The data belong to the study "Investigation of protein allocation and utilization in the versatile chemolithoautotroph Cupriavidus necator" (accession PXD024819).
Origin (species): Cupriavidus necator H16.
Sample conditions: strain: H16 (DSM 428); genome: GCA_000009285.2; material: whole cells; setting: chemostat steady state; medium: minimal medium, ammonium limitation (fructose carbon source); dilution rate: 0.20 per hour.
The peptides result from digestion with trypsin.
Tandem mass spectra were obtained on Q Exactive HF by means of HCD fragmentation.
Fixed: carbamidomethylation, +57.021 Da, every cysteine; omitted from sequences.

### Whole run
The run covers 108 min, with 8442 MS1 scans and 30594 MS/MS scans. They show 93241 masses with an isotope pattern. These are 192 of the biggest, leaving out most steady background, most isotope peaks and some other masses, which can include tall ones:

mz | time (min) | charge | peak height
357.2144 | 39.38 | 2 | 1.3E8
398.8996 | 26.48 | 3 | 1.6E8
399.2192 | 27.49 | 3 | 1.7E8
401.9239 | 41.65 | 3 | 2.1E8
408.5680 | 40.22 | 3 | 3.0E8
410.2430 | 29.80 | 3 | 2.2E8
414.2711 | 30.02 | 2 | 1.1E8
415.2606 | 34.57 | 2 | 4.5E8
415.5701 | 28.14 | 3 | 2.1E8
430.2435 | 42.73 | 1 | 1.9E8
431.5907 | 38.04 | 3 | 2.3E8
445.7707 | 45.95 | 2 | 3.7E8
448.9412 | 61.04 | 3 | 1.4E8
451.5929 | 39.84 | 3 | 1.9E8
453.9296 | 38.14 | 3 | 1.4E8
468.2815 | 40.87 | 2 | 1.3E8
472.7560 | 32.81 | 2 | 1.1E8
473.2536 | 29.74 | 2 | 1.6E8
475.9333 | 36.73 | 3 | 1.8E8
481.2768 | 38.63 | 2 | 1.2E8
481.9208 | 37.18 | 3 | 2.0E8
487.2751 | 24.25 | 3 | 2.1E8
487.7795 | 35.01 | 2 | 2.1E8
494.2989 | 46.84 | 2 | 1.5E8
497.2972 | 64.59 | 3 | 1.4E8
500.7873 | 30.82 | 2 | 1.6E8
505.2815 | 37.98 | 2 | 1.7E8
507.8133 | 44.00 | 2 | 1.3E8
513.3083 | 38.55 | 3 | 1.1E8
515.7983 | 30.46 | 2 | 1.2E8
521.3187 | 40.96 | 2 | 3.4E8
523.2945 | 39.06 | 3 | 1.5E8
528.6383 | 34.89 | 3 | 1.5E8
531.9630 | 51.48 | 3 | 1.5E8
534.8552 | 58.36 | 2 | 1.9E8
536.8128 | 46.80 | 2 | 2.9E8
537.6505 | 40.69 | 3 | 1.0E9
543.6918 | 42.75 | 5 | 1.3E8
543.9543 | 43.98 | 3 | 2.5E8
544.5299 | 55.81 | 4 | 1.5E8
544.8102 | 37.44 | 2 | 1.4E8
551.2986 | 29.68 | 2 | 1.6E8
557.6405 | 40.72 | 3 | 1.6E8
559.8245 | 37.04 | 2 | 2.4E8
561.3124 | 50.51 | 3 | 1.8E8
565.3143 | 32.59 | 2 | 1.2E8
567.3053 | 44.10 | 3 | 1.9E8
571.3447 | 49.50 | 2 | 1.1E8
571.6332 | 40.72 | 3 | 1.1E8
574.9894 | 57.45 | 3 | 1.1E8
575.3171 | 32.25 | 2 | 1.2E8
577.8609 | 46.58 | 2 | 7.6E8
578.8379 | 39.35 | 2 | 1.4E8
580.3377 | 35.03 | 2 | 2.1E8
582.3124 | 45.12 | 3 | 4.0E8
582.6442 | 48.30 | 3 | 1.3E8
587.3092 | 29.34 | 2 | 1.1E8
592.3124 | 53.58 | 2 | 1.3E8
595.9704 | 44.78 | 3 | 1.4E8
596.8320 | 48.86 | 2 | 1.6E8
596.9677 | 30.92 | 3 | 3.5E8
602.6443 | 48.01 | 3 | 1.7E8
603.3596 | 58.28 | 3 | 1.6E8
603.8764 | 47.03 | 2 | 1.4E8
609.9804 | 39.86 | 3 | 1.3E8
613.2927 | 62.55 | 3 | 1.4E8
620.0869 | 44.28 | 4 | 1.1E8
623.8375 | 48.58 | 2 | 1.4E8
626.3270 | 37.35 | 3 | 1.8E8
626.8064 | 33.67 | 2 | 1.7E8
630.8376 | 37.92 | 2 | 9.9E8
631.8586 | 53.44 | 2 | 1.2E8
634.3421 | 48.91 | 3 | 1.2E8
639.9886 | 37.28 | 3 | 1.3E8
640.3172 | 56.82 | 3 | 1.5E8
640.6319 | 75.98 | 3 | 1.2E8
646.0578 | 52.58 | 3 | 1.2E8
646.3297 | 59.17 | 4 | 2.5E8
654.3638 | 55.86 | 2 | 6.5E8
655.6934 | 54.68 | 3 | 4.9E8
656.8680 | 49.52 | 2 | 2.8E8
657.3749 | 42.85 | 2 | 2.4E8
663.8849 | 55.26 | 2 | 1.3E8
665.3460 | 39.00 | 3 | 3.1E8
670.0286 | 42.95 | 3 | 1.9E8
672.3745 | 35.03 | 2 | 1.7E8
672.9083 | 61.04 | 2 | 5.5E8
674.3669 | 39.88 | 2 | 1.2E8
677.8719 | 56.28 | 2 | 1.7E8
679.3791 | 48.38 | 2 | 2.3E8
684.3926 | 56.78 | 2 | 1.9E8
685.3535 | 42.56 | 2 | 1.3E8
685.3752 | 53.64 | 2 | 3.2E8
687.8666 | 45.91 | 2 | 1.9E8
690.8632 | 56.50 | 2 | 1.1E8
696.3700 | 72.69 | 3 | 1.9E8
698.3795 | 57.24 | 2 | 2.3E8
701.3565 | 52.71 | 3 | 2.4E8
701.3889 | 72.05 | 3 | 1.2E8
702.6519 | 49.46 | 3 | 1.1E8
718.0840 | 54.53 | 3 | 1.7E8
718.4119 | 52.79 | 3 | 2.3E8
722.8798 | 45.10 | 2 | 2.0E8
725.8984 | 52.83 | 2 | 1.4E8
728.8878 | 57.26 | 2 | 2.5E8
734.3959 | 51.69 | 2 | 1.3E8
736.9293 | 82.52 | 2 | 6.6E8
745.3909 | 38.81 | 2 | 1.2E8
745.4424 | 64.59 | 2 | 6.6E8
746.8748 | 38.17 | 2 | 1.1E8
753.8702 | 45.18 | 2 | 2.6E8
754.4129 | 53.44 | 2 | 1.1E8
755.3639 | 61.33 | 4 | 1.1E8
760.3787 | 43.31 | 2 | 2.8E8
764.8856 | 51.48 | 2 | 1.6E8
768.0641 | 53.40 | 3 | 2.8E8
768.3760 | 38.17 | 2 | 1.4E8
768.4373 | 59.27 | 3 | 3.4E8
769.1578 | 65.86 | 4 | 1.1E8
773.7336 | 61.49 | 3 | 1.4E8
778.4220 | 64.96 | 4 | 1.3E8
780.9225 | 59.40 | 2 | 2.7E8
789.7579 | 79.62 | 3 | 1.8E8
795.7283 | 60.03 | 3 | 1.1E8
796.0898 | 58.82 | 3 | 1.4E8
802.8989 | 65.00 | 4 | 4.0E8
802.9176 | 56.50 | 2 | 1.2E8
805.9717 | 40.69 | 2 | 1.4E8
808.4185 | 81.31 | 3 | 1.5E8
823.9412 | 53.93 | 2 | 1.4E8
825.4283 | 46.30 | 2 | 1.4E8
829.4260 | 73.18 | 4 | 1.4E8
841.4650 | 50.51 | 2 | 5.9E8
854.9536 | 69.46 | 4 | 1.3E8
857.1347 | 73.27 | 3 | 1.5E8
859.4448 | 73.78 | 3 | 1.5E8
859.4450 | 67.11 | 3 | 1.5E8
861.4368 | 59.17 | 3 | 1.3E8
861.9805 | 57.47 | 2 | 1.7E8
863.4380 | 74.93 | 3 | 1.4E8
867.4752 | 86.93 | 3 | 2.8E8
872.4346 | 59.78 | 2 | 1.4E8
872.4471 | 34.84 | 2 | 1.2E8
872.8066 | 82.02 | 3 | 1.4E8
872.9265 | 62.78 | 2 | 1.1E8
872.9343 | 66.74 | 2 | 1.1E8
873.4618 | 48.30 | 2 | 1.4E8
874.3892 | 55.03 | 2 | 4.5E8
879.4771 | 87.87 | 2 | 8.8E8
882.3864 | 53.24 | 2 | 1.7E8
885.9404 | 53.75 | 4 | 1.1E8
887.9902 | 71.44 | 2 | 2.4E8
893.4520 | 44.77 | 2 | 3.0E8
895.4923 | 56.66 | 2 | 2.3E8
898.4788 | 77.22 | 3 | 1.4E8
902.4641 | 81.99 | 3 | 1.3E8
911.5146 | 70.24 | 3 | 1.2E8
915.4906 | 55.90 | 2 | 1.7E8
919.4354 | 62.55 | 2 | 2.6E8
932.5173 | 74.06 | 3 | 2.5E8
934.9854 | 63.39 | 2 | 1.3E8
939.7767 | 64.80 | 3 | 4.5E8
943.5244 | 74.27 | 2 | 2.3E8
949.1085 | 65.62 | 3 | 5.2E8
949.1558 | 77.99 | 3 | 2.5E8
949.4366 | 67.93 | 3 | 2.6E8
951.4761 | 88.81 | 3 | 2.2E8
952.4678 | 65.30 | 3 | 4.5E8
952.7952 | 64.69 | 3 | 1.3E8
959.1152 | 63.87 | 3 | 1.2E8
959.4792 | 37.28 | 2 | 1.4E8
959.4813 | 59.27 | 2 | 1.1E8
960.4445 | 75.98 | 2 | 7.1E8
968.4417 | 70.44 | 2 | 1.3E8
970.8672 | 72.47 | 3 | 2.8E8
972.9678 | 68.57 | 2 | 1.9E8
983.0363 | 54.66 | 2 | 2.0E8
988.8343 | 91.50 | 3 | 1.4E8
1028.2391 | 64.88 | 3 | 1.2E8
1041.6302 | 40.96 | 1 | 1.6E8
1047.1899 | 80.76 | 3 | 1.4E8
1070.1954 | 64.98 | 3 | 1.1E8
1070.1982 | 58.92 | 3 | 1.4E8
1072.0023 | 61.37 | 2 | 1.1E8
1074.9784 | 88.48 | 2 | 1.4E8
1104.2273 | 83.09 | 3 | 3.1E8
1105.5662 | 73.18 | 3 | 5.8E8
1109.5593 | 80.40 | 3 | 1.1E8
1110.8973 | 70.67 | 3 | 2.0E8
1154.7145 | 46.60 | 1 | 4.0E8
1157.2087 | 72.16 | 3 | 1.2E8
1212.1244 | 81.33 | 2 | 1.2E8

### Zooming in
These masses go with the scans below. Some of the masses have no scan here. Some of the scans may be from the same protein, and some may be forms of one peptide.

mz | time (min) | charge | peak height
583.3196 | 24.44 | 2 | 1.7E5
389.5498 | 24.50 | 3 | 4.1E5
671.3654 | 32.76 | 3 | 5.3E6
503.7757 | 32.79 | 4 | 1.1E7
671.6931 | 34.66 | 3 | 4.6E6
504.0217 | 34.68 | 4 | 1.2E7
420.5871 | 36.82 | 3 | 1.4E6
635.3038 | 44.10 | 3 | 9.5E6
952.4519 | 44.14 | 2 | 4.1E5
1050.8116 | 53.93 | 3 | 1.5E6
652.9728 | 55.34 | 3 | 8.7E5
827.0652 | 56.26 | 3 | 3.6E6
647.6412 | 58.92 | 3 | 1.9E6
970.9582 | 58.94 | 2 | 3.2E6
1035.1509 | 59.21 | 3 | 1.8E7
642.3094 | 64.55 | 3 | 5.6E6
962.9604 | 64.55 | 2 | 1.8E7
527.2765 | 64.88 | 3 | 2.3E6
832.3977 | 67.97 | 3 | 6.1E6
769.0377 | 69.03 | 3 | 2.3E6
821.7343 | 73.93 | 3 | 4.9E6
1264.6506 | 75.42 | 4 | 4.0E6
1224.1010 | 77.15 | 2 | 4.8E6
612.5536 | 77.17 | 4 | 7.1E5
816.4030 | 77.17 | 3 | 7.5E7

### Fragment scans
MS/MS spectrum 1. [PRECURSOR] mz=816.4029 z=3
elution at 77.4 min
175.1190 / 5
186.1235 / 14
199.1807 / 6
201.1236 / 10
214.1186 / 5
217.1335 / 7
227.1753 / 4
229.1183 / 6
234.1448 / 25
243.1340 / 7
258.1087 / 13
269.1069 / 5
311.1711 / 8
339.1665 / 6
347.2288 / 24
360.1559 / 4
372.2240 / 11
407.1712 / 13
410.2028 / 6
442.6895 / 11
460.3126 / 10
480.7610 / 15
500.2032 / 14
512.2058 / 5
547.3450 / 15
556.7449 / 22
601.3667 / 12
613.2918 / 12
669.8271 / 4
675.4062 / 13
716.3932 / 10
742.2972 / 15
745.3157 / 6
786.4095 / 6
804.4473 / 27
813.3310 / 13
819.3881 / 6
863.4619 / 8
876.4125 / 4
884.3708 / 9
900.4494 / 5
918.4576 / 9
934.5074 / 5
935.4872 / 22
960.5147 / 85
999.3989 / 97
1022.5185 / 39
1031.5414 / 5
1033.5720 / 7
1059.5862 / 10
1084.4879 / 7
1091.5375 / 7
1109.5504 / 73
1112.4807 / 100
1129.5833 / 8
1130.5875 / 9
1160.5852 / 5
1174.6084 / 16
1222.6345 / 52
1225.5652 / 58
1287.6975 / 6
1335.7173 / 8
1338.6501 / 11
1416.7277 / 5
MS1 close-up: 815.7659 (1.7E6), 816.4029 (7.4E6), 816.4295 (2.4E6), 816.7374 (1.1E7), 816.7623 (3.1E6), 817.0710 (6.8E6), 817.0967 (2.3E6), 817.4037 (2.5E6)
Peak assignments:
* 234.1448 = y2 +SK
* 347.2288 = y3 +L
* 460.3126 = y4 +I
* 547.3450 = y5 +S
* 675.4062 = y6 +Q
* 804.4473 = y7 +E
* 935.4872 = y8 +M
* 1022.5185 = y9 +S
* 1109.5504 = y10 +S
* 1222.6345 = y11 +I
* 1335.7173 = y12 +I
* 269.1069 = b2 +HM
* 512.2058 = b4 +GW
* 742.2972 = b6 +TE
* 813.3310 = b7 +A
* 407.1712 = b7 2+
* 884.3708 = b8 +A
* 442.6895 = b8 2+
* 999.3989 = b9 +D
* 500.2032 = b9 2+
* 1112.4807 = b10 +L
* 556.7449 = b10 2+
* 1225.5652 = b11 +I
* 613.2918 = b11 2+
* 1338.6501 = b12 +I
* 669.8271 = b12 2+
* 918.4576 = y8-NH3
* 1091.5375 = y10-H2O
* 716.3932 = y13-NH3 2+
* 1084.4879 = a10
* 199.1807 = LI-CO internal
* 201.1236 = IS internal
* 227.1753 = LI internal
* 229.1183 = DL internal
Top hit: HMGWTEAADLIISSMEQSILSK
Match probability: 0.99
Likely co-fragmented peptide: EAGVAIDYVLEIDVPFDAIIER (3+, m/z 816.43): y1 175.1190, b3 258.1087, y5 601.3667, b8 819.3881, y7 863.4619, y8 960.5147, b10 1031.5414, y9 1059.5862, b11 1160.5852, y10 1174.6084, y11 1287.6975, y12 1416.7277

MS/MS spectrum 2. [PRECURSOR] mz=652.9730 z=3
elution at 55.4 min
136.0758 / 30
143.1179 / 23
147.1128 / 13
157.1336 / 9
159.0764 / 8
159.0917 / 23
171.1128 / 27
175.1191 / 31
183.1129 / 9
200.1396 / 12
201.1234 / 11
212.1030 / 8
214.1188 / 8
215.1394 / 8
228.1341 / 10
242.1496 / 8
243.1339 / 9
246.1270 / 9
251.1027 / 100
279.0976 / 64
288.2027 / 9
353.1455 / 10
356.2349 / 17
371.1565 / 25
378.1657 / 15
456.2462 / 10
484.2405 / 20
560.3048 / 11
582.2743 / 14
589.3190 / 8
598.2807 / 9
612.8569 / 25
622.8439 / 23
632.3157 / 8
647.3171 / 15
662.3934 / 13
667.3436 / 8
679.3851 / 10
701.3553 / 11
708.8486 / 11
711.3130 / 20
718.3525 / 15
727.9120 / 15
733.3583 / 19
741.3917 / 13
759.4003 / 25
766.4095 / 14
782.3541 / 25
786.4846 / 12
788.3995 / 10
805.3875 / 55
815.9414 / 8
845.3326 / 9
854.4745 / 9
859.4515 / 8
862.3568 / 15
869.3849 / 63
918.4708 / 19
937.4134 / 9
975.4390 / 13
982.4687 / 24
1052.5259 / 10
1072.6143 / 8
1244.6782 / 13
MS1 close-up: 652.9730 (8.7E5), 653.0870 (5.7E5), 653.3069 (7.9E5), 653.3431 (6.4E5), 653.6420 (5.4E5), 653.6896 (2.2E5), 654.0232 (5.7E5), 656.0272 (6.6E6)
Peak assignments:
* 175.1191 = y1 +R
* 288.2027 = y2 +L
* 582.2743 = y4 +M[+15.9949]M[+15.9949]
* 711.3130 = y5 +E
* 782.3541 = y6 +A
* 869.3849 = y7 +S
* 982.4687 = y8 +L
* 733.3583 = y13 2+
* 279.0976 = b2 +DY
* 378.1657 = b3 +V
* 862.3568 = b8
* 975.4390 = b9 +I
* 718.3525 = y6-CH4SO
* 805.3875 = y7-CH4SO
* 918.4708 = y8-CH4SO
* 647.3171 = y11-H2O 2+
* 701.3553 = y13-CH4SO 2+
* 845.3326 = b8-NH3
* 251.1027 = a2
* 159.0764 = SA internal
* 183.1129 = LS-H2O internal
* 201.1234 = LS internal
* 212.1030 = NP internal
* 214.1188 = VN internal
* 215.1394 = EI-CO internal
* 243.1339 = EI internal
* 371.1565 = PGSE internal
* 484.2405 = PGSEI internal
* 136.0758 = Imm-Y
Top hit: DYVNPGSEILSAEM[+15.9949]M[+15.9949]LR
Match probability: 0.99

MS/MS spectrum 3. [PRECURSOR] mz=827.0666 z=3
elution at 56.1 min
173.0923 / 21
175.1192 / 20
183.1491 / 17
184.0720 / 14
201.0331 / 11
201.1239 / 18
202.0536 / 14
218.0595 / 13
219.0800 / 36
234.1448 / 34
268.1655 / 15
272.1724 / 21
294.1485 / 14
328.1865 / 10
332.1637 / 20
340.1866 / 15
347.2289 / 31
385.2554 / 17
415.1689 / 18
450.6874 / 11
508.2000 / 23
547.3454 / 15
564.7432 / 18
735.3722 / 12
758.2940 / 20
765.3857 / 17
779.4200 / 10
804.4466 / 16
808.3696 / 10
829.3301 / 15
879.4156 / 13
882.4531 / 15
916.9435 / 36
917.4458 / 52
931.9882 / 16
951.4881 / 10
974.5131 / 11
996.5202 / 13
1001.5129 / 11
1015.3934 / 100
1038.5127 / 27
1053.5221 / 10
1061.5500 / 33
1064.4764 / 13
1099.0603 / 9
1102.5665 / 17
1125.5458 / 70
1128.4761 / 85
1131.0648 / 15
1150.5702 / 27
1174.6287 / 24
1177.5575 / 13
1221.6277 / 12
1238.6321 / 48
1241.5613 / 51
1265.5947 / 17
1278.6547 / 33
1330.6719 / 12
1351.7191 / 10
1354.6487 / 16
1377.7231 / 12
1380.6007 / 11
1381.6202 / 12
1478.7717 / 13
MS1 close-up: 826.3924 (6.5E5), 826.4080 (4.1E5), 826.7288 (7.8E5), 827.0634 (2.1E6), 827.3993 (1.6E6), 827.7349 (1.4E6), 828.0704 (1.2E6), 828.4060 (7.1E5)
Relative to scan 1, this peptide measures about 31.99 Da heavier. Shared peaks include scan 1's y2, y3, y5 and y7.
Peak assignments:
* 234.1448 = y2 +SK
* 347.2289 = y3 +L
* 547.3454 = y5 +SI
* 804.4466 = y7 +EQ
* 951.4881 = y8 +M[+15.9949]
* 1038.5127 = y9 +S
* 1125.5458 = y10 +S
* 1238.6321 = y11 +I
* 1351.7191 = y12 +I
* 758.2940 = b6
* 829.3301 = b7 +A
* 415.1689 = b7 2+
* 450.6874 = b8 2+ +A
* 1015.3934 = b9 +D
* 508.2000 = b9 2+
* 1128.4761 = b10 +L
* 564.7432 = b10 2+
* 1241.5613 = b11 +I
* 1354.6487 = b12 +I
* 974.5131 = y9-CH4SO
* 1061.5500 = y10-CH4SO
* 1174.6287 = y11-CH4SO
* 1064.4764 = b10-CH4SO
* 1177.5575 = b11-CH4SO
* 201.1239 = IS internal
Top hit: HM[+15.9949]GWTEAADLIISSM[+15.9949]EQSILSK
Match probability: 0.99

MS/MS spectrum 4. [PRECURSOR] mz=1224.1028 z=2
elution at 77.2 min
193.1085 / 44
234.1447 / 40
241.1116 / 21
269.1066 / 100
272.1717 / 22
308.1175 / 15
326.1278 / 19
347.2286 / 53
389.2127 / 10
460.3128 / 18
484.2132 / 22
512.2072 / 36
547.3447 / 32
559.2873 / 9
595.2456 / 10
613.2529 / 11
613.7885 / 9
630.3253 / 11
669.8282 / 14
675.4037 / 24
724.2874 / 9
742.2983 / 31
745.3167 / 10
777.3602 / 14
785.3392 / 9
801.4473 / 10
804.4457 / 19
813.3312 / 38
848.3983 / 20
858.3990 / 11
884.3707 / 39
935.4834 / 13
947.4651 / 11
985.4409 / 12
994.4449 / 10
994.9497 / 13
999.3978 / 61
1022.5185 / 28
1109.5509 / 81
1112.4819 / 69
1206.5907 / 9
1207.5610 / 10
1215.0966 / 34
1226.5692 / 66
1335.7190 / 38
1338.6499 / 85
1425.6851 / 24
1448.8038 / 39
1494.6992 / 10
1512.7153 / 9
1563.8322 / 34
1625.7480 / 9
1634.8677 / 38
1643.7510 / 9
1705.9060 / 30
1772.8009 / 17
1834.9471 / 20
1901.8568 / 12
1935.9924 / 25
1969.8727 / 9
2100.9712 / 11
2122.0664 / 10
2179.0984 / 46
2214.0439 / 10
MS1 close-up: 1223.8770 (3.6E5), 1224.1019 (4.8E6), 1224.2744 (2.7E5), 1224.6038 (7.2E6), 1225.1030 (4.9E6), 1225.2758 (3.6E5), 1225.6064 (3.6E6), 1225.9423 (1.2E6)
The same neutral mass as scan 1, at another charge and at about the same time. Shared peaks include scan 1's y4, y5, y6, y7, y8, y9, y10 and y12.
Peak assignments:
* 234.1447 = y2 +SK
* 347.2286 = y3 +L
* 460.3128 = y4 +I
* 547.3447 = y5 +S
* 675.4037 = y6 +Q
* 804.4457 = y7 +E
* 935.4834 = y8 +M
* 1022.5185 = y9 +S
* 1109.5509 = y10 +S
* 1335.7190 = y12 +II
* 1448.8038 = y13 +L
* 1563.8322 = y14 +D
* 1634.8677 = y15 +A
* 1705.9060 = y16 +A
* 1834.9471 = y17 +E
* 1935.9924 = y18 +T
* 2122.0664 = y19 +W
* 2179.0984 = y20 +G
* 269.1066 = b2 +HM
* 326.1278 = b3 +G
* 512.2072 = b4 +W
* 613.2529 = b5 +T
* 742.2983 = b6 +E
* 813.3312 = b7 +A
* 884.3707 = b8 +A
* 999.3978 = b9 +D
* 1112.4819 = b10 +L
* 1338.6499 = b12 +II
* 669.8282 = b12 2+
* 1425.6851 = b13 +S
* 1512.7153 = b14 +S
* 1643.7510 = b15 +M
* 1772.8009 = b16 +E
* 994.4449 = b18 2+ +QS
* 2100.9712 = b19 +I
* 2214.0439 = b20 +L
* 308.1175 = b3-H2O
* 595.2456 = b5-H2O
* 724.2874 = b6-H2O
* 1207.5610 = b11-H2O
* 1494.6992 = b14-H2O
* 1625.7480 = b15-H2O
* 1969.8727 = b18-H2O
* 985.4409 = b18-H2O 2+
* 241.1116 = a2
* 484.2132 = a4
* 785.3392 = a7
* 1215.0966 = prec-H2O 2+
* 994.9497 = b18 2+ isotope
Top hit: HMGWTEAADLIISSMEQSILSK
Match probability: 0.99

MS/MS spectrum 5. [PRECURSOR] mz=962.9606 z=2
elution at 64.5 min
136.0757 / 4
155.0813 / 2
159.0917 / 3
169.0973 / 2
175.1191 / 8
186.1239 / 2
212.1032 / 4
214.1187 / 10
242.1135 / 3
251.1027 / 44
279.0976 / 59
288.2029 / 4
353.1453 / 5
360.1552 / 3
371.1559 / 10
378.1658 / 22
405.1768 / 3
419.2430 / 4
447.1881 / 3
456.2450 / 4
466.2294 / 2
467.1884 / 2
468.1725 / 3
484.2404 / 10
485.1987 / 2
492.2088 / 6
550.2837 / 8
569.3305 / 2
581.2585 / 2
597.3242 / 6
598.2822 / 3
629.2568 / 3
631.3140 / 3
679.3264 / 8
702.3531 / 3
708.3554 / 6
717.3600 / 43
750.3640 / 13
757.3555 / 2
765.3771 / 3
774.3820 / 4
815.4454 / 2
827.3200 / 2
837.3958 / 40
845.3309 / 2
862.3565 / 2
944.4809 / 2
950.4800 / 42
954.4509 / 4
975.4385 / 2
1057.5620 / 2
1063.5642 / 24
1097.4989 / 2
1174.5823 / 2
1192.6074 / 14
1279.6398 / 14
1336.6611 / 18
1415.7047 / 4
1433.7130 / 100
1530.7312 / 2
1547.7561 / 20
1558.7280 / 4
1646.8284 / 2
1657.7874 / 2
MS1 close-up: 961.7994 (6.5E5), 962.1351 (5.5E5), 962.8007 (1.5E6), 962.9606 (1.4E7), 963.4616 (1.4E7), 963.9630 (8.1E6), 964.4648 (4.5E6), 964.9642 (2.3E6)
Against scan 2, the neutral mass is about 31.99 Da lighter. The peaks in common include scan 2's b2, b3, b8, b9, y1 and y2. Shifted by that mass: scan 2's y4 to 550.2837, y5 to 679.3264, y6 to 750.3640, y7 to 837.3958, y8 to 950.4800.
Peak assignments:
* 175.1191 = y1 +R
* 288.2029 = y2 +L
* 419.2430 = y3 +M
* 550.2837 = y4 +M
* 679.3264 = y5 +E
* 750.3640 = y6 +A
* 837.3958 = y7 +S
* 950.4800 = y8 +L
* 1063.5642 = y9 +I
* 1192.6074 = y10 +E
* 1279.6398 = y11 +S
* 1336.6611 = y12 +G
* 1433.7130 = y13 +P
* 717.3600 = y13 2+
* 1547.7561 = y14 +N
* 774.3820 = y14 2+
* 1646.8284 = y15 +V
* 279.0976 = b2 +DY
* 378.1658 = b3 +V
* 492.2088 = b4 +N
* 862.3565 = b8
* 975.4385 = b9 +I
* 631.3140 = y11-H2O 2+
* 1415.7047 = y13-H2O
* 708.3554 = y13-H2O 2+
* 1530.7312 = y14-NH3
* 765.3771 = y14-H2O 2+
* 360.1552 = b3-H2O
* 629.2568 = b6-NH3
* 845.3309 = b8-NH3
* 251.1027 = a2
* 954.4509 = prec-NH3 2+
* 155.0813 = PG internal
* 186.1239 = VN-CO internal
* 212.1032 = NP internal
* 214.1187 = VN internal
* 242.1135 = PGS internal
* 371.1559 = PGSE internal
* 484.2404 = PGSEI internal
* 597.3242 = PGSEIL internal
* 136.0757 = Imm-Y
Top hit: DYVNPGSEILSAEMMLR
Match probability: 0.99

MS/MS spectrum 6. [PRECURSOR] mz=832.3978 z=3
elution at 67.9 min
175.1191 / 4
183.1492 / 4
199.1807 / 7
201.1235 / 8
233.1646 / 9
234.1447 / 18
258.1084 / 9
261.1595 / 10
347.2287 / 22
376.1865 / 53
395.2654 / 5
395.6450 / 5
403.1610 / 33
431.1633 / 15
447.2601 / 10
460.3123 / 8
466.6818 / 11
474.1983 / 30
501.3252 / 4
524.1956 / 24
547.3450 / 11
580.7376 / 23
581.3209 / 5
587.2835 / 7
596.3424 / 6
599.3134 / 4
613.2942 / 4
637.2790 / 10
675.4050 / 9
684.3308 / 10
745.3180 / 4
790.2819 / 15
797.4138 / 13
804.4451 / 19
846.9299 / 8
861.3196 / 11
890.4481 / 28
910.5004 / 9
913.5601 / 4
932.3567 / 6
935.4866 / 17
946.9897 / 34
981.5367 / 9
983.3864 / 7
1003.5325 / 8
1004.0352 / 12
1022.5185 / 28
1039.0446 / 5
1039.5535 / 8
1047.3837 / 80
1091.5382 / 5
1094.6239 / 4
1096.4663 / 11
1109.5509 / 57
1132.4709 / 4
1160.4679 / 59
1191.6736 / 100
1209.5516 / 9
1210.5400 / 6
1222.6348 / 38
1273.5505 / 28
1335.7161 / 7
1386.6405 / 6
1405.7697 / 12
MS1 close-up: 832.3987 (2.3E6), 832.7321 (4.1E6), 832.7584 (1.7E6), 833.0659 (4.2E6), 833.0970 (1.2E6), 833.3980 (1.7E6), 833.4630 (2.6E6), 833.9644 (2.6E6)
Against scan 3, this peptide measures about 15.99 Da heavier. The peaks in common include scan 3's y2, y3, y5 and y7.
Peak assignments:
* 234.1447 = y2 +SK
* 347.2287 = y3 +L
* 460.3123 = y4 +I
* 547.3450 = y5 +S
* 675.4050 = y6 +Q
* 804.4451 = y7 +E
* 935.4866 = y8 +M
* 1022.5185 = y9 +S
* 1109.5509 = y10 +S
* 1222.6348 = y11 +I
* 1335.7161 = y12 +I
* 790.2819 = b6
* 395.6450 = b6 2+
* 861.3196 = b7 +A
* 431.1633 = b7 2+
* 932.3567 = b8 +A
* 466.6818 = b8 2+
* 1047.3837 = b9 +D
* 524.1956 = b9 2+
* 1160.4679 = b10 +L
* 580.7376 = b10 2+
* 1273.5505 = b11 +I
* 637.2790 = b11 2+
* 1386.6405 = b12 +I
* 1091.5382 = y10-H2O
* 983.3864 = b9-CH4SO
* 1096.4663 = b10-CH4SO
* 1209.5516 = b11-CH4SO
* 1132.4709 = a10
* 201.1235 = IS internal
* 258.1084 = EQ internal
Top hit: HM[+15.9949]GW[+31.9898]TEAADLIISSMEQSILSK
Match probability: 0.80

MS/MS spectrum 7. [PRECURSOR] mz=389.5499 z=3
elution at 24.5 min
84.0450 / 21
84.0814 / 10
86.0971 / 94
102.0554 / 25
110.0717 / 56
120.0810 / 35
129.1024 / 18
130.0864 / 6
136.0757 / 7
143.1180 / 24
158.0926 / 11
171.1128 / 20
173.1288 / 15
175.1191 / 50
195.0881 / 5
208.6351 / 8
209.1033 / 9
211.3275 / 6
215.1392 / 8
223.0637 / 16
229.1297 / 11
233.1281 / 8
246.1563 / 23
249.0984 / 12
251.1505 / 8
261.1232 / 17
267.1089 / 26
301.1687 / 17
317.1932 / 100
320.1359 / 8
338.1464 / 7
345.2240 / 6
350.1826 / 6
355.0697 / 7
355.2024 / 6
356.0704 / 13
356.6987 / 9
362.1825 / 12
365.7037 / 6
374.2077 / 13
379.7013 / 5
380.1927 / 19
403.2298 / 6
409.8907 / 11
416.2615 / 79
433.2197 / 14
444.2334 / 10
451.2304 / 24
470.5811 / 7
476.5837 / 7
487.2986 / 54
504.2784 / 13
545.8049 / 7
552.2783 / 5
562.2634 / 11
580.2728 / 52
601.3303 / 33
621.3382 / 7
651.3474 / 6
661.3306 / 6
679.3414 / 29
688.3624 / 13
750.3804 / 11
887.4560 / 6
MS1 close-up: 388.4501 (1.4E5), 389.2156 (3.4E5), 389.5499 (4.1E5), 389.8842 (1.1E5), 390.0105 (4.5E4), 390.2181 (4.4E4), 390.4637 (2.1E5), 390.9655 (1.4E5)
Peak assignments:
* 175.1191 = y1 +R
* 246.1563 = y2 +A
* 317.1932 = y3 +A
* 416.2615 = y4 +V
* 208.6351 = y4 2+
* 487.2986 = y5 +A
* 267.1089 = b2 +EH
* 380.1927 = b3 +L
* 451.2304 = b4 +A
* 580.2728 = b5 +E
* 679.3414 = b6 +V
* 750.3804 = b7 +A
* 158.0926 = y1-NH3
* 229.1297 = y2-NH3
* 249.0984 = b2-H2O
* 362.1825 = b3-H2O
* 433.2197 = b4-H2O
* 562.2634 = b5-H2O
* 661.3306 = b6-H2O
* 102.0554 = a1
* 552.2783 = a5
* 651.3474 = a6
* 143.1180 = VA-CO internal
* 171.1128 = VA internal
* 251.1505 = HL internal
* 84.0450 = Imm-E-H2O
* 86.0971 = Imm-L/I
* 110.0717 = Imm-H
Top hit: EHLAEVAVAAR selected as M+1
Match probability: 0.99

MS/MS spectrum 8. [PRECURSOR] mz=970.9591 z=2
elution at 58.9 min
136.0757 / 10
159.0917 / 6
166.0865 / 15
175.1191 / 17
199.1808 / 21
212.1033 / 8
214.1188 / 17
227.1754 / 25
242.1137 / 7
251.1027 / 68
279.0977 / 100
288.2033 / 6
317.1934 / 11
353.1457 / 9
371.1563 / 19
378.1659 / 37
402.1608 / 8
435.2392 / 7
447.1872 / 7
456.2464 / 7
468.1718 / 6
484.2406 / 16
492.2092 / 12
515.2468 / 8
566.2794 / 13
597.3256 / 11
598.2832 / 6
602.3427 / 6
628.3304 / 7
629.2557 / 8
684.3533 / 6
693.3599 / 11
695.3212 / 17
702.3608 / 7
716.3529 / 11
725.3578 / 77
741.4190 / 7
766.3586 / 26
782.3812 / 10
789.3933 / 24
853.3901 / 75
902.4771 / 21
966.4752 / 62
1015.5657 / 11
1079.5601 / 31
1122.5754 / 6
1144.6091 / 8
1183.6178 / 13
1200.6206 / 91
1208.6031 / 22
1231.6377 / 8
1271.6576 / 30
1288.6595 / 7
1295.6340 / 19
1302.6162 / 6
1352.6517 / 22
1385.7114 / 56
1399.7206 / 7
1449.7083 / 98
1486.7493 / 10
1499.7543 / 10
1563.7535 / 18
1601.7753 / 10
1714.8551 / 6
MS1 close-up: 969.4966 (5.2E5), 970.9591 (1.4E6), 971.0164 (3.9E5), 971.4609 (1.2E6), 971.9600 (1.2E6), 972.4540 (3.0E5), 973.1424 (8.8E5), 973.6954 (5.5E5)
Against scan 2, this peptide measures about 15.99 Da lighter. The peaks in common include that scan's b2, b3, y1 and y2. Moved by the same mass: that scan's y4 to 566.2794, y5 to 695.3212, y6 to 766.3586, y7 to 853.3901, y8 to 966.4752.
Peak assignments:
* 175.1191 = y1 +R
* 288.2033 = y2 +L
* 435.2392 = y3 +M[+15.9949]
* 566.2794 = y4 +M
* 695.3212 = y5 +E
* 766.3586 = y6 +A
* 853.3901 = y7 +S
* 966.4752 = y8 +L
* 1079.5601 = y9 +I
* 1208.6031 = y10 +E
* 1295.6340 = y11 +S
* 1352.6517 = y12 +G
* 1449.7083 = y13 +P
* 725.3578 = y13 2+
* 1563.7535 = y14 +N
* 782.3812 = y14 2+
* 279.0977 = b2 +DY
* 378.1659 = b3 +V
* 492.2092 = b4 +N
* 702.3608 = y6-CH4SO
* 789.3933 = y7-CH4SO
* 902.4771 = y8-CH4SO
* 1015.5657 = y9-CH4SO
* 1144.6091 = y10-CH4SO
* 1231.6377 = y11-CH4SO
* 1288.6595 = y12-CH4SO
* 1385.7114 = y13-CH4SO
* 693.3599 = y13-CH4SO 2+
* 716.3529 = y13-H2O 2+
* 1499.7543 = y14-CH4SO
* 629.2557 = b6-NH3
* 251.1027 = a2
* 199.1808 = IL-CO internal
* 212.1033 = NP internal
* 214.1188 = VN internal
* 227.1754 = IL internal
* 242.1137 = PGS internal
* 371.1563 = PGSE internal
* 484.2406 = PGSEI internal
* 597.3256 = PGSEIL internal
* 136.0757 = Imm-Y
Top hit: DYVNPGSEILSAEMM[+15.9949]LR
Match probability: 0.95
Other candidates: DYVNPGSEILSAEM[+15.9949]MLR - 0.05

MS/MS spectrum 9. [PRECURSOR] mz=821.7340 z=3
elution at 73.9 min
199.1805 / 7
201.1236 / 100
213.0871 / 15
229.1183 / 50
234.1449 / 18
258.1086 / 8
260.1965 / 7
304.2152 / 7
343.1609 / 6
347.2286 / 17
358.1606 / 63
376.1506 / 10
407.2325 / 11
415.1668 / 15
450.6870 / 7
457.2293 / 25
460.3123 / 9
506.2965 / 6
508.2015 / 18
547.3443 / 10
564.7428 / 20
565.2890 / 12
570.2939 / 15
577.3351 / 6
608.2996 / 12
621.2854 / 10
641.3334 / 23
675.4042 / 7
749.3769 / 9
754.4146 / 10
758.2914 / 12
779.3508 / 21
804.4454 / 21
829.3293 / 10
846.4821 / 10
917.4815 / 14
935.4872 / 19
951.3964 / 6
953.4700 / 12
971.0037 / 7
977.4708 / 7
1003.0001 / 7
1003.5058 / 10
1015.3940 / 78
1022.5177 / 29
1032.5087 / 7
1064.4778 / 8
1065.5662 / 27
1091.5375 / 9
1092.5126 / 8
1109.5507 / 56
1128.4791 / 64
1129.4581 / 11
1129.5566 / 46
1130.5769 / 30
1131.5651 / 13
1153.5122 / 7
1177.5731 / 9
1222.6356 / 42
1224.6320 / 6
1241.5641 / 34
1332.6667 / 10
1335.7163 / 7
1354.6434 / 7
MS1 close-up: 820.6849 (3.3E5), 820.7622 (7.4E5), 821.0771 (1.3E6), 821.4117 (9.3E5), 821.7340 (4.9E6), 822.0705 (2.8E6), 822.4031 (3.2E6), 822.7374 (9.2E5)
Compared with scan 3, this peptide measures about 16.00 Da lighter. Shared peaks include scan 3's b10, b10 2+, b11, b12, y2, y3, y5 and y7. Moved by the same mass: scan 3's y8 to 935.4872, y9 to 1022.5177, y10 to 1109.5507, y11 to 1222.6356, y12 to 1335.7163.
Peak assignments:
* 234.1449 = y2 +SK
* 347.2286 = y3 +L
* 460.3123 = y4 +I
* 547.3443 = y5 +S
* 675.4042 = y6 +Q
* 804.4454 = y7 +E
* 935.4872 = y8 +M
* 1022.5177 = y9 +S
* 1109.5507 = y10 +S
* 1222.6356 = y11 +I
* 1335.7163 = y12 +I
* 758.2914 = b6
* 829.3293 = b7 +A
* 415.1668 = b7 2+
* 450.6870 = b8 2+ +A
* 1015.3940 = b9 +D
* 508.2015 = b9 2+
* 1128.4791 = b10 +L
* 564.7428 = b10 2+
* 1241.5641 = b11 +I
* 621.2854 = b11 2+
* 1354.6434 = b12 +I
* 917.4815 = y8-H2O
* 1091.5375 = y10-H2O
* 951.3964 = b9-CH4SO
* 1064.4778 = b10-CH4SO
* 201.1236 = IS internal
* 229.1183 = DL internal
* 258.1086 = EQ internal
Top hit: HM[+15.9949]GWTEAADLIISSMEQSILSK
Match probability: 0.99

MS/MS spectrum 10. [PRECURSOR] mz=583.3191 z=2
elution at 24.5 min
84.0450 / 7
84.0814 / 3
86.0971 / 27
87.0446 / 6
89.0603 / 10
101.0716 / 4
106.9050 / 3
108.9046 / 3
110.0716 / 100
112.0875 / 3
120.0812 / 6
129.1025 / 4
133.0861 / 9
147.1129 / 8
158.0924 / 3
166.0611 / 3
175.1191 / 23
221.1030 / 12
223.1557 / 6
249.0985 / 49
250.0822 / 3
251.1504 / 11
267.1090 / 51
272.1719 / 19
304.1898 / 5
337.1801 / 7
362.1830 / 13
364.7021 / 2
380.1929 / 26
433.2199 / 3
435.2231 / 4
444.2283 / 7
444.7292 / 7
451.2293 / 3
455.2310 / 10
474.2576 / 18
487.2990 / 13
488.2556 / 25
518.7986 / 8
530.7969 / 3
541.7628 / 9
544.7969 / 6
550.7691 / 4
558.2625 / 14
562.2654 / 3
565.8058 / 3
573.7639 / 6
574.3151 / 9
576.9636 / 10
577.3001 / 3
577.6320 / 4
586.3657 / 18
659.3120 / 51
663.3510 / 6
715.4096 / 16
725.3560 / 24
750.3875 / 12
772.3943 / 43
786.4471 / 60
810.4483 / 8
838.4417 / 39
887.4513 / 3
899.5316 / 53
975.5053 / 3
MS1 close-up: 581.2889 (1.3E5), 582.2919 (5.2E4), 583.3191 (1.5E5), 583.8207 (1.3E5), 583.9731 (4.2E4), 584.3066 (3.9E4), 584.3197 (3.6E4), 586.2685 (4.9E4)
Peak assignments:
* 175.1191 = y1 +R
* 487.2990 = y5
* 586.3657 = y6 +V
* 715.4096 = y7 +E
* 786.4471 = y8 +A
* 899.5316 = y9 +L
* 518.7986 = y10 2+ +H
* 267.1090 = b2 +EH
* 380.1929 = b3 +L
* 451.2293 = b4 +A
* 158.0924 = y1-NH3
* 249.0985 = b2-H2O
* 362.1830 = b3-H2O
* 433.2199 = b4-H2O
* 562.2654 = b5-H2O
* 574.3151 = prec-H2O 2+
* 223.1557 = HL-CO internal
* 251.1504 = HL internal
* 84.0450 = Imm-E-H2O
* 86.0971 = Imm-L/I
* 110.0716 = Imm-H
* 112.0875 = Imm-R-NH3
Top hit: EHLAEVAVAAR
Match probability: 0.99

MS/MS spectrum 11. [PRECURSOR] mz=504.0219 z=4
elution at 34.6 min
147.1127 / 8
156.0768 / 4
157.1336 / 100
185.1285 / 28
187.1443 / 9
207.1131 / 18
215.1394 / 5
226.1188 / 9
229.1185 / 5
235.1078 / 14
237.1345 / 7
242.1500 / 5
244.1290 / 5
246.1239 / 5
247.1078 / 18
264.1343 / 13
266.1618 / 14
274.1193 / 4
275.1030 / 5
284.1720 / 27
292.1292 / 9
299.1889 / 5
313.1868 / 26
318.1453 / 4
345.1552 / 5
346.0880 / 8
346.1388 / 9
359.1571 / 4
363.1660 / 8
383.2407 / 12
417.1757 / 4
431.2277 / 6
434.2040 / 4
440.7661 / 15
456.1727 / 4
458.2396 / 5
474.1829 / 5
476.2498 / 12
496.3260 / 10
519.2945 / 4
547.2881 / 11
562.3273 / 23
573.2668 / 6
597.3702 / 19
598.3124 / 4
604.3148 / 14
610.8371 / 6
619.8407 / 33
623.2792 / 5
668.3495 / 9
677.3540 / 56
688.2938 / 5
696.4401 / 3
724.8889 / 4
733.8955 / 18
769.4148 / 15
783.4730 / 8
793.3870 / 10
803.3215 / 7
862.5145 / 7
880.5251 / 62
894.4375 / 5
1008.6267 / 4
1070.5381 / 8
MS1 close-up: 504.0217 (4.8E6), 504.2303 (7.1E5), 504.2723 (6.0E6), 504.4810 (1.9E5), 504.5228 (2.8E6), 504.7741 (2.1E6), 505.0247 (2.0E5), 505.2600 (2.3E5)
Peak assignments:
* 147.1127 = y1 +K
* 284.1720 = y2 +H
* 383.2407 = y3 +V
* 496.3260 = y4 +L
* 597.3702 = y5 +T
* 299.1889 = y5 2+
* 696.4401 = y6 +V
* 783.4730 = y7 +S
* 880.5251 = y8 +P
* 440.7661 = y8 2+
* 1008.6267 = y9 +K
* 562.3273 = y10 2+ +D
* 619.8407 = y11 2+ +N[+0.9840]
* 677.3540 = y12 2+ +D
* 733.8955 = y13 2+ +I
* 769.4148 = y14 2+ +A
* 185.1285 = b2 +AI
* 313.1868 = b3 +Q
* 476.2498 = b4 +Y
* 547.2881 = b5 +A
* 266.1618 = y2-H2O
* 862.5145 = y8-H2O
* 610.8371 = y11-H2O 2+
* 668.3495 = y12-H2O 2+
* 724.8889 = y13-H2O 2+
* 458.2396 = b4-H2O
* 157.1336 = a2
* 519.2945 = a5
* 187.1443 = TL-CO internal
* 207.1131 = YA-CO internal
* 215.1394 = TL internal
* 229.1185 = ID internal
* 235.1078 = YA internal
* 237.1345 = VH internal
* 242.1500 = IQ internal
* 244.1290 = DK internal
* 264.1343 = QY-CO internal
* 292.1292 = QY internal
* 346.0880 = DN[+0.9840]D internal
* 359.1571 = N[+0.9840]DK internal
* 363.1660 = QYA internal
* 474.1829 = DN[+0.9840]DK internal
Top hit: AIQYAIDN[+0.9840]DKPSVTLVHK
Match probability: 0.99

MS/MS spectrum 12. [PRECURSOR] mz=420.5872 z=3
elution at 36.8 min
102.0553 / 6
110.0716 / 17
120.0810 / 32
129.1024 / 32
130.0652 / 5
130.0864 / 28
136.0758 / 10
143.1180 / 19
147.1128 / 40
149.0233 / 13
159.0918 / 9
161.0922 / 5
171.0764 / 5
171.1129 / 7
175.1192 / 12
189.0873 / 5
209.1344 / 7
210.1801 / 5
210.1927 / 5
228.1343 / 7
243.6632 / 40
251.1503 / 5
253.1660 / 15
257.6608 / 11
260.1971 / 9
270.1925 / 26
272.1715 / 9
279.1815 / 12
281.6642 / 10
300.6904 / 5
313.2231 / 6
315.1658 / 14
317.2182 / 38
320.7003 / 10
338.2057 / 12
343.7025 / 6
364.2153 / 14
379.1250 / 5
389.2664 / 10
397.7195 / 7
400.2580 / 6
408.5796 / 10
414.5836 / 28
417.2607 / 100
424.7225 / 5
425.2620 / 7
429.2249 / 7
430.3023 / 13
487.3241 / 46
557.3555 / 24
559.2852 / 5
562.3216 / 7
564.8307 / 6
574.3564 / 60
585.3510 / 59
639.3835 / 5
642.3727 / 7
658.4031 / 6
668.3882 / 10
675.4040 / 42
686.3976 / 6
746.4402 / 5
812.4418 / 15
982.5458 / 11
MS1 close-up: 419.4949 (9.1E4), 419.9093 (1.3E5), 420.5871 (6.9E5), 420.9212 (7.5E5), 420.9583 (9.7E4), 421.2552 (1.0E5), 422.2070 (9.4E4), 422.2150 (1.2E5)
Peak assignments:
* 147.1128 = y1 +K
* 260.1971 = y2 +I
* 317.2182 = y3 +G
* 430.3023 = y4 +I
* 487.3241 = y5 +G
* 574.3564 = y6 +S
* 675.4040 = y7 +T
* 338.2057 = y7 2+
* 746.4402 = y8 +A
* 270.1925 = b2 +IR
* 417.2607 = b3 +F
* 209.1344 = b3 2+
* 257.6608 = b4 2+ +P
* 585.3510 = b5 +A
* 686.3976 = b6 +T
* 343.7025 = b6 2+
* 129.1024 = y1-H2O
* 130.0864 = y1-NH3
* 564.8307 = y11-H2O 2+
* 253.1660 = b2-NH3
* 668.3882 = b6-H2O
* 812.4418 = b8-H2O
* 982.5458 = b10-H2O
* 389.2664 = a3
* 557.3555 = a5
* 658.4031 = a6
* 414.5836 = prec-H2O 3+
* 143.1180 = GI-CO internal
* 161.0922 = TS-CO internal
* 171.0764 = TS-H2O internal
* 171.1129 = GI internal
* 189.0873 = TS internal
* 228.1343 = GIG internal
* 315.1658 = SGIG internal
* 120.0810 = Imm-F
Top hit: IRFPATSGIGIK
Match probability: 0.99

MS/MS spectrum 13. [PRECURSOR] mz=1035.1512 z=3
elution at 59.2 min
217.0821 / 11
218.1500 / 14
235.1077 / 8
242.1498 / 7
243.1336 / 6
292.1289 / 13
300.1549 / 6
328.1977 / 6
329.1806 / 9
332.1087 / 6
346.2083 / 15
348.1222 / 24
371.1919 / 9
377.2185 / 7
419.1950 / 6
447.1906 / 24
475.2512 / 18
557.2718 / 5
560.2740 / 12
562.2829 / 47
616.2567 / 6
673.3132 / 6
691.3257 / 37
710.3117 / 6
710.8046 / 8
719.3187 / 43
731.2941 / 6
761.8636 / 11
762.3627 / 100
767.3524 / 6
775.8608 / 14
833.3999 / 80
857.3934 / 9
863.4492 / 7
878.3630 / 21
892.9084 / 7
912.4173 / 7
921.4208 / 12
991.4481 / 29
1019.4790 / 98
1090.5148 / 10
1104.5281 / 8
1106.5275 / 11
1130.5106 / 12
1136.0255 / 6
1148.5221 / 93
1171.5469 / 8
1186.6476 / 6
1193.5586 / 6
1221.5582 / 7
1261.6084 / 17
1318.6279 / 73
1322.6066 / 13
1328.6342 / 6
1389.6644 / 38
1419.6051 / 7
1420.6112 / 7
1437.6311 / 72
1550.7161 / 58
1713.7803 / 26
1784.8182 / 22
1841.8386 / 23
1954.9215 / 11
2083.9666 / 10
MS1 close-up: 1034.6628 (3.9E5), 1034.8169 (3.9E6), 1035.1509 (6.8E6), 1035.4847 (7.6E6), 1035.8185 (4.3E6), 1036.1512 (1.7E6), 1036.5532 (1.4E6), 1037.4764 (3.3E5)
Peak assignments:
* 218.1500 = y2 +AK
* 346.2083 = y3 +Q
* 475.2512 = y4 +E
* 562.2829 = y5 +S
* 691.3257 = y6 +E
* 762.3627 = y7 +A
* 833.3999 = y8 +A
* 1019.4790 = y9 +W
* 1148.5221 = y10 +E
* 1261.6084 = y11 +I
* 1318.6279 = y12 +G
* 1389.6644 = y13 +A
* 1328.6342 = y23 2+
* 217.0821 = b2 +TD
* 348.1222 = b3 +M
* 447.1906 = b4 +V
* 560.2740 = b5 +I
* 863.4492 = b7 +FR
* 1106.5275 = b9 +EN
* 1193.5586 = b10 +S
* 1322.6066 = b11 +E
* 1437.6311 = b12 +D
* 719.3187 = b12 2+
* 1550.7161 = b13 +I
* 775.8608 = b13 2+
* 1713.7803 = b14 +Y
* 857.3934 = b14 2+
* 1784.8182 = b15 +A
* 892.9084 = b15 2+
* 1841.8386 = b16 +G
* 921.4208 = b16 2+
* 1954.9215 = b17 +I
* 2083.9666 = b18 +E
* 328.1977 = y3-H2O
* 329.1806 = y3-NH3
* 673.3132 = y6-H2O
* 1130.5106 = y10-H2O
* 1420.6112 = b12-NH3
* 710.3117 = b12-H2O 2+
* 710.8046 = b12-NH3 2+
* 767.3524 = b13-NH3 2+
* 912.4173 = b16-H2O 2+
* 419.1950 = a4
* 235.1077 = YA internal
* 242.1498 = AGI internal
* 243.1336 = IE internal
* 292.1289 = YAG internal
* 300.1549 = GIE internal
* 332.1087 = SED internal
* 371.1919 = AGIE internal
Top hit: TDMVIFRENSEDIYAGIEWAAESEQAK selected as M+1
Match probability: 0.99

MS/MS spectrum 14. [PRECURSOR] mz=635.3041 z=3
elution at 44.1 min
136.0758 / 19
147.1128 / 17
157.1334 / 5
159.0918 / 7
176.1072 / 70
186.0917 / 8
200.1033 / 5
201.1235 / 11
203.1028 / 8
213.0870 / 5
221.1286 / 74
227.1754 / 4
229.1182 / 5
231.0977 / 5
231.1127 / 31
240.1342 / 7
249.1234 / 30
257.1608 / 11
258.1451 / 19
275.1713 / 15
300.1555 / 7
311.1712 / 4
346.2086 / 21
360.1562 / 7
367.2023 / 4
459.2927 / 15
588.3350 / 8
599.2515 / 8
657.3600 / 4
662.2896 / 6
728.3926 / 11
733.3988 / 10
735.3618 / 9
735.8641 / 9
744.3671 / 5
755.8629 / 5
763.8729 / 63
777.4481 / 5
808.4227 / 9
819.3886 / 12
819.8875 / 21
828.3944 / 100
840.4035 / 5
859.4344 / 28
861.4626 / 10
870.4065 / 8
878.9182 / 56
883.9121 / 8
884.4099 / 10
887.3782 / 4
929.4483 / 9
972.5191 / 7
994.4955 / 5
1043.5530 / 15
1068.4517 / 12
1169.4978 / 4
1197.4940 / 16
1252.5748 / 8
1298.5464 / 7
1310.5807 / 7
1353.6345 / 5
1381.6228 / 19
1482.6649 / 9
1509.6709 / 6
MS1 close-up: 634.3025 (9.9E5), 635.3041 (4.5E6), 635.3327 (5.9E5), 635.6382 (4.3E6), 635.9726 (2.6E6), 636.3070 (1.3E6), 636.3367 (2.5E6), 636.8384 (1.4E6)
Peak assignments:
* 147.1128 = y1 +K
* 275.1713 = y2 +Q
* 346.2086 = y3 +A
* 459.2927 = y4 +L
* 588.3350 = y5 +E
* 808.4227 = y7 +GY
* 994.4955 = y8 +W
* 735.3618 = y12 2+
* 763.8729 = y13 2+ +G
* 828.3944 = y14 2+ +E
* 878.9182 = y15 2+ +T
* 249.1234 = b2 +FT
* 257.1608 = y2-H2O
* 258.1451 = y2-NH3
* 819.3886 = y14-H2O 2+
* 819.8875 = y14-NH3 2+
* 231.1127 = b2-H2O
* 360.1562 = b3-H2O
* 221.1286 = a2
* 200.1033 = AQ internal
* 203.1028 = TE-CO internal
* 213.0870 = TE-H2O internal
* 231.0977 = TE internal
* 136.0758 = Imm-Y
* 159.0918 = Imm-W
* 735.8641 = y12 2+ isotope
Top hit: FTEGGFRDWGYELAQK
Match probability: 0.99

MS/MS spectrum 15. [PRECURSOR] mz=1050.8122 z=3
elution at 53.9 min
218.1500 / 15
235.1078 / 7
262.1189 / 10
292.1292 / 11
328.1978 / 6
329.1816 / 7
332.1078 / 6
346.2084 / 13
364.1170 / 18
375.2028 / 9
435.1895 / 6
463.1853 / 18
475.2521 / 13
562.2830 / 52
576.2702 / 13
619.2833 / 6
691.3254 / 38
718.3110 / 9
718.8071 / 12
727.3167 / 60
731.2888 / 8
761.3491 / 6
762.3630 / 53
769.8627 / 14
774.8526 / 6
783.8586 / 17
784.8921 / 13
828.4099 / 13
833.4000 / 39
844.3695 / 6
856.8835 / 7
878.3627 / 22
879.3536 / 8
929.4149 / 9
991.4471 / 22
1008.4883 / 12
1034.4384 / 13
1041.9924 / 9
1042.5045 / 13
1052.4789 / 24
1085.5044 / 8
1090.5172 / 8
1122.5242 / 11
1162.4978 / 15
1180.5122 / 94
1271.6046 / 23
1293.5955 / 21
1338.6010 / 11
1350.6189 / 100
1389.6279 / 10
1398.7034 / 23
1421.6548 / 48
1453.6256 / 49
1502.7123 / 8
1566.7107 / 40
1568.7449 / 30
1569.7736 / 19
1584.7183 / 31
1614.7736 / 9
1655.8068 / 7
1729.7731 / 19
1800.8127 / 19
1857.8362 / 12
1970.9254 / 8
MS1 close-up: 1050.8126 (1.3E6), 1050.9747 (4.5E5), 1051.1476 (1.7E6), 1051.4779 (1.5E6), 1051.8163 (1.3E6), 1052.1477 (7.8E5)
Peak assignments:
* 218.1500 = y2 +AK
* 346.2084 = y3 +Q
* 475.2521 = y4 +E
* 562.2830 = y5 +S
* 691.3254 = y6 +E
* 762.3630 = y7 +A
* 833.4000 = y8 +A
* 1180.5122 = y10 +EW[+31.9898]
* 1293.5955 = y11 +I
* 1350.6189 = y12 +G
* 1421.6548 = y13 +A
* 1584.7183 = y14 +Y
* 364.1170 = b3 +TDM[+15.9949]
* 463.1853 = b4 +V
* 576.2702 = b5 +I
* 1008.4883 = b8 +FRE
* 1122.5242 = b9 +N
* 1338.6010 = b11 +SE
* 1453.6256 = b12 +D
* 727.3167 = b12 2+
* 1566.7107 = b13 +I
* 783.8586 = b13 2+
* 1729.7731 = b14 +Y
* 1800.8127 = b15 +A
* 1857.8362 = b16 +G
* 929.4149 = b16 2+
* 1970.9254 = b17 +I
* 328.1978 = y3-H2O
* 329.1816 = y3-NH3
* 1034.4384 = y9-NH3
* 1162.4978 = y10-H2O
* 991.4471 = b8-NH3
* 1389.6279 = b12-CH4SO
* 718.3110 = b12-H2O 2+
* 718.8071 = b12-NH3 2+
* 1502.7123 = b13-CH4SO
* 774.8526 = b13-H2O 2+
* 856.8835 = b14-NH3 2+
* 435.1895 = a4
* 235.1078 = YA internal
* 292.1292 = YAG internal
* 332.1078 = SED internal
Top hit: TDM[+15.9949]VIFRENSEDIYAGIEW[+31.9898]AAESEQAK
Match probability: 0.90

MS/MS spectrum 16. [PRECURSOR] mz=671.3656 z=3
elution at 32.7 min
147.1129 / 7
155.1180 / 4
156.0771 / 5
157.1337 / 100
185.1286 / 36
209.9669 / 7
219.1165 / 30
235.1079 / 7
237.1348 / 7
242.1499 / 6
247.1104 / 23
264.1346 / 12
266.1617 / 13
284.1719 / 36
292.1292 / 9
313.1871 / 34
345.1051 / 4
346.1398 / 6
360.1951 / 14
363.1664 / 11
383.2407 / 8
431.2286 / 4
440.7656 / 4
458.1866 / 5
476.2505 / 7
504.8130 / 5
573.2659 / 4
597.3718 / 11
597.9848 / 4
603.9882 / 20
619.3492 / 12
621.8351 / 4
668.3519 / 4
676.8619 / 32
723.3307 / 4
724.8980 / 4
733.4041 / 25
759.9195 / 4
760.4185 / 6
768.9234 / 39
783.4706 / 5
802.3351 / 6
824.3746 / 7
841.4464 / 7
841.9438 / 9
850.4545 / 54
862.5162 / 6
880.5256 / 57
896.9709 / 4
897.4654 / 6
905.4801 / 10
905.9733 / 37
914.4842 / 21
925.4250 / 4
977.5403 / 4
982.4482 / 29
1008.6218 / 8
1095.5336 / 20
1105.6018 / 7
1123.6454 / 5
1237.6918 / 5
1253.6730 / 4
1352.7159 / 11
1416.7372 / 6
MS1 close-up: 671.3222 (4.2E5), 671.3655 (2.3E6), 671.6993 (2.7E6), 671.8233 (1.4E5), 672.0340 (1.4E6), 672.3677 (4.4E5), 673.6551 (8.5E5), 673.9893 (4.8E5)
Compared with scan 11, this peptide measures about 0.98 Da lighter. The peaks in common include scan 11's y1, y2, y3, y5, y7, y8, y8 2+ and y9. Moved by the same mass, divided by the ion's charge: that scan's y11 2+ to 619.3492, y12 2+ to 676.8619, y13 2+ to 733.4041, y14 2+ to 768.9234.
Peak assignments:
* 147.1129 = y1 +K
* 284.1719 = y2 +H
* 383.2407 = y3 +V
* 597.3718 = y5 +TL
* 783.4706 = y7 +SV
* 880.5256 = y8 +P
* 440.7656 = y8 2+
* 1008.6218 = y9 +K
* 504.8130 = y9 2+
* 1123.6454 = y10 +D
* 1237.6918 = y11 +N
* 619.3492 = y11 2+
* 1352.7159 = y12 +D
* 676.8619 = y12 2+
* 733.4041 = y13 2+ +I
* 768.9234 = y14 2+ +A
* 850.4545 = y15 2+ +Y
* 914.4842 = y16 2+ +Q
* 185.1286 = b2 +AI
* 313.1871 = b3 +Q
* 476.2505 = b4 +Y
* 266.1617 = y2-H2O
* 862.5162 = y8-H2O
* 668.3519 = y12-NH3 2+
* 724.8980 = y13-NH3 2+
* 759.9195 = y14-H2O 2+
* 841.4464 = y15-H2O 2+
* 841.9438 = y15-NH3 2+
* 905.4801 = y16-H2O 2+
* 905.9733 = y16-NH3 2+
* 157.1337 = a2
* 235.1079 = YA internal
* 237.1348 = VH internal
* 242.1499 = IQ internal
* 264.1346 = QY-CO internal
* 292.1292 = QY internal
* 345.1051 = DND internal
* 363.1664 = QYA internal
* 458.1866 = IDND internal
* 760.4185 = y14-H2O 2+ isotope
Top hit: AIQYAIDNDKPSVTLVHK
Match probability: 0.99

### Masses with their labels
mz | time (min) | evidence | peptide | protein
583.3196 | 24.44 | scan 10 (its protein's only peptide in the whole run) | EHLAEVAVAAR | Acetyl-CoA synthetase (Q0K3N6) (rests on one peptide)
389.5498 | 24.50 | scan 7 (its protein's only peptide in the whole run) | EHLAEVAVAAR selected as M+1 | Acetyl-CoA synthetase (Q0K3N6) (rests on one peptide)
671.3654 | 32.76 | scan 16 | AIQYAIDNDKPSVTLVHK | icd1
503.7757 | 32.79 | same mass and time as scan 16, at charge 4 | AIQYAIDNDKPSVTLVHK | icd1
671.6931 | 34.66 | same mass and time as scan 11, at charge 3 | AIQYAIDN[+0.9840]DKPSVTLVHK | icd1
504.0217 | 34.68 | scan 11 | AIQYAIDN[+0.9840]DKPSVTLVHK | icd1
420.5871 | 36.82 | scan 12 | IRFPATSGIGIK | icd1
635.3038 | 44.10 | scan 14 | FTEGGFRDWGYELAQK | icd1
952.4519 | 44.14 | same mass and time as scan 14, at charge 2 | FTEGGFRDWGYELAQK | icd1
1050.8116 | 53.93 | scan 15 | TDM[+15.9949]VIFRENSEDIYAGIEW[+31.9898]AAESEQAK | icd1
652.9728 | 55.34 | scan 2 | DYVNPGSEILSAEM[+15.9949]M[+15.9949]LR | icd1
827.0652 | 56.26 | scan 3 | HM[+15.9949]GWTEAADLIISSM[+15.9949]EQSILSK | icd1
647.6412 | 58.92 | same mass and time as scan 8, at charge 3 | DYVNPGSEILSAEMM[+15.9949]LR (site uncertain) | icd1
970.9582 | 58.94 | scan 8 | DYVNPGSEILSAEMM[+15.9949]LR (site uncertain) | icd1
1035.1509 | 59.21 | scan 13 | TDMVIFRENSEDIYAGIEWAAESEQAK selected as M+1 | icd1
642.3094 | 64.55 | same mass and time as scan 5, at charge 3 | DYVNPGSEILSAEMMLR | icd1
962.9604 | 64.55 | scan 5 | DYVNPGSEILSAEMMLR | icd1
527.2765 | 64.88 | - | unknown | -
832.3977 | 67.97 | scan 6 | HM[+15.9949]GW[+31.9898]TEAADLIISSMEQSILSK (uncertain) | icd1, if the peptide is right
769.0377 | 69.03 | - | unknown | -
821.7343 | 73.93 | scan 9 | HM[+15.9949]GWTEAADLIISSMEQSILSK | icd1
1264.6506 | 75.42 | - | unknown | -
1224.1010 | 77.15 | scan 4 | HMGWTEAADLIISSMEQSILSK | icd1
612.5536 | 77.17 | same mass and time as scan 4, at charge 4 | HMGWTEAADLIISSMEQSILSK | icd1
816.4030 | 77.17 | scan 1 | HMGWTEAADLIISSMEQSILSK | icd1

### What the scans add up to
- Scans 1, 2, 3, 4, 5, 8, 9, 11, 12, 13, 14, 15 and 16: 6 peptides of Isocitrate dehydrogenase [NADP] (icd1, Q0K790). These scans cover residues 147-173, 188-199, 213-230, 236-251 and 349-387 of its 416 residues. Scan 6 may belong here too.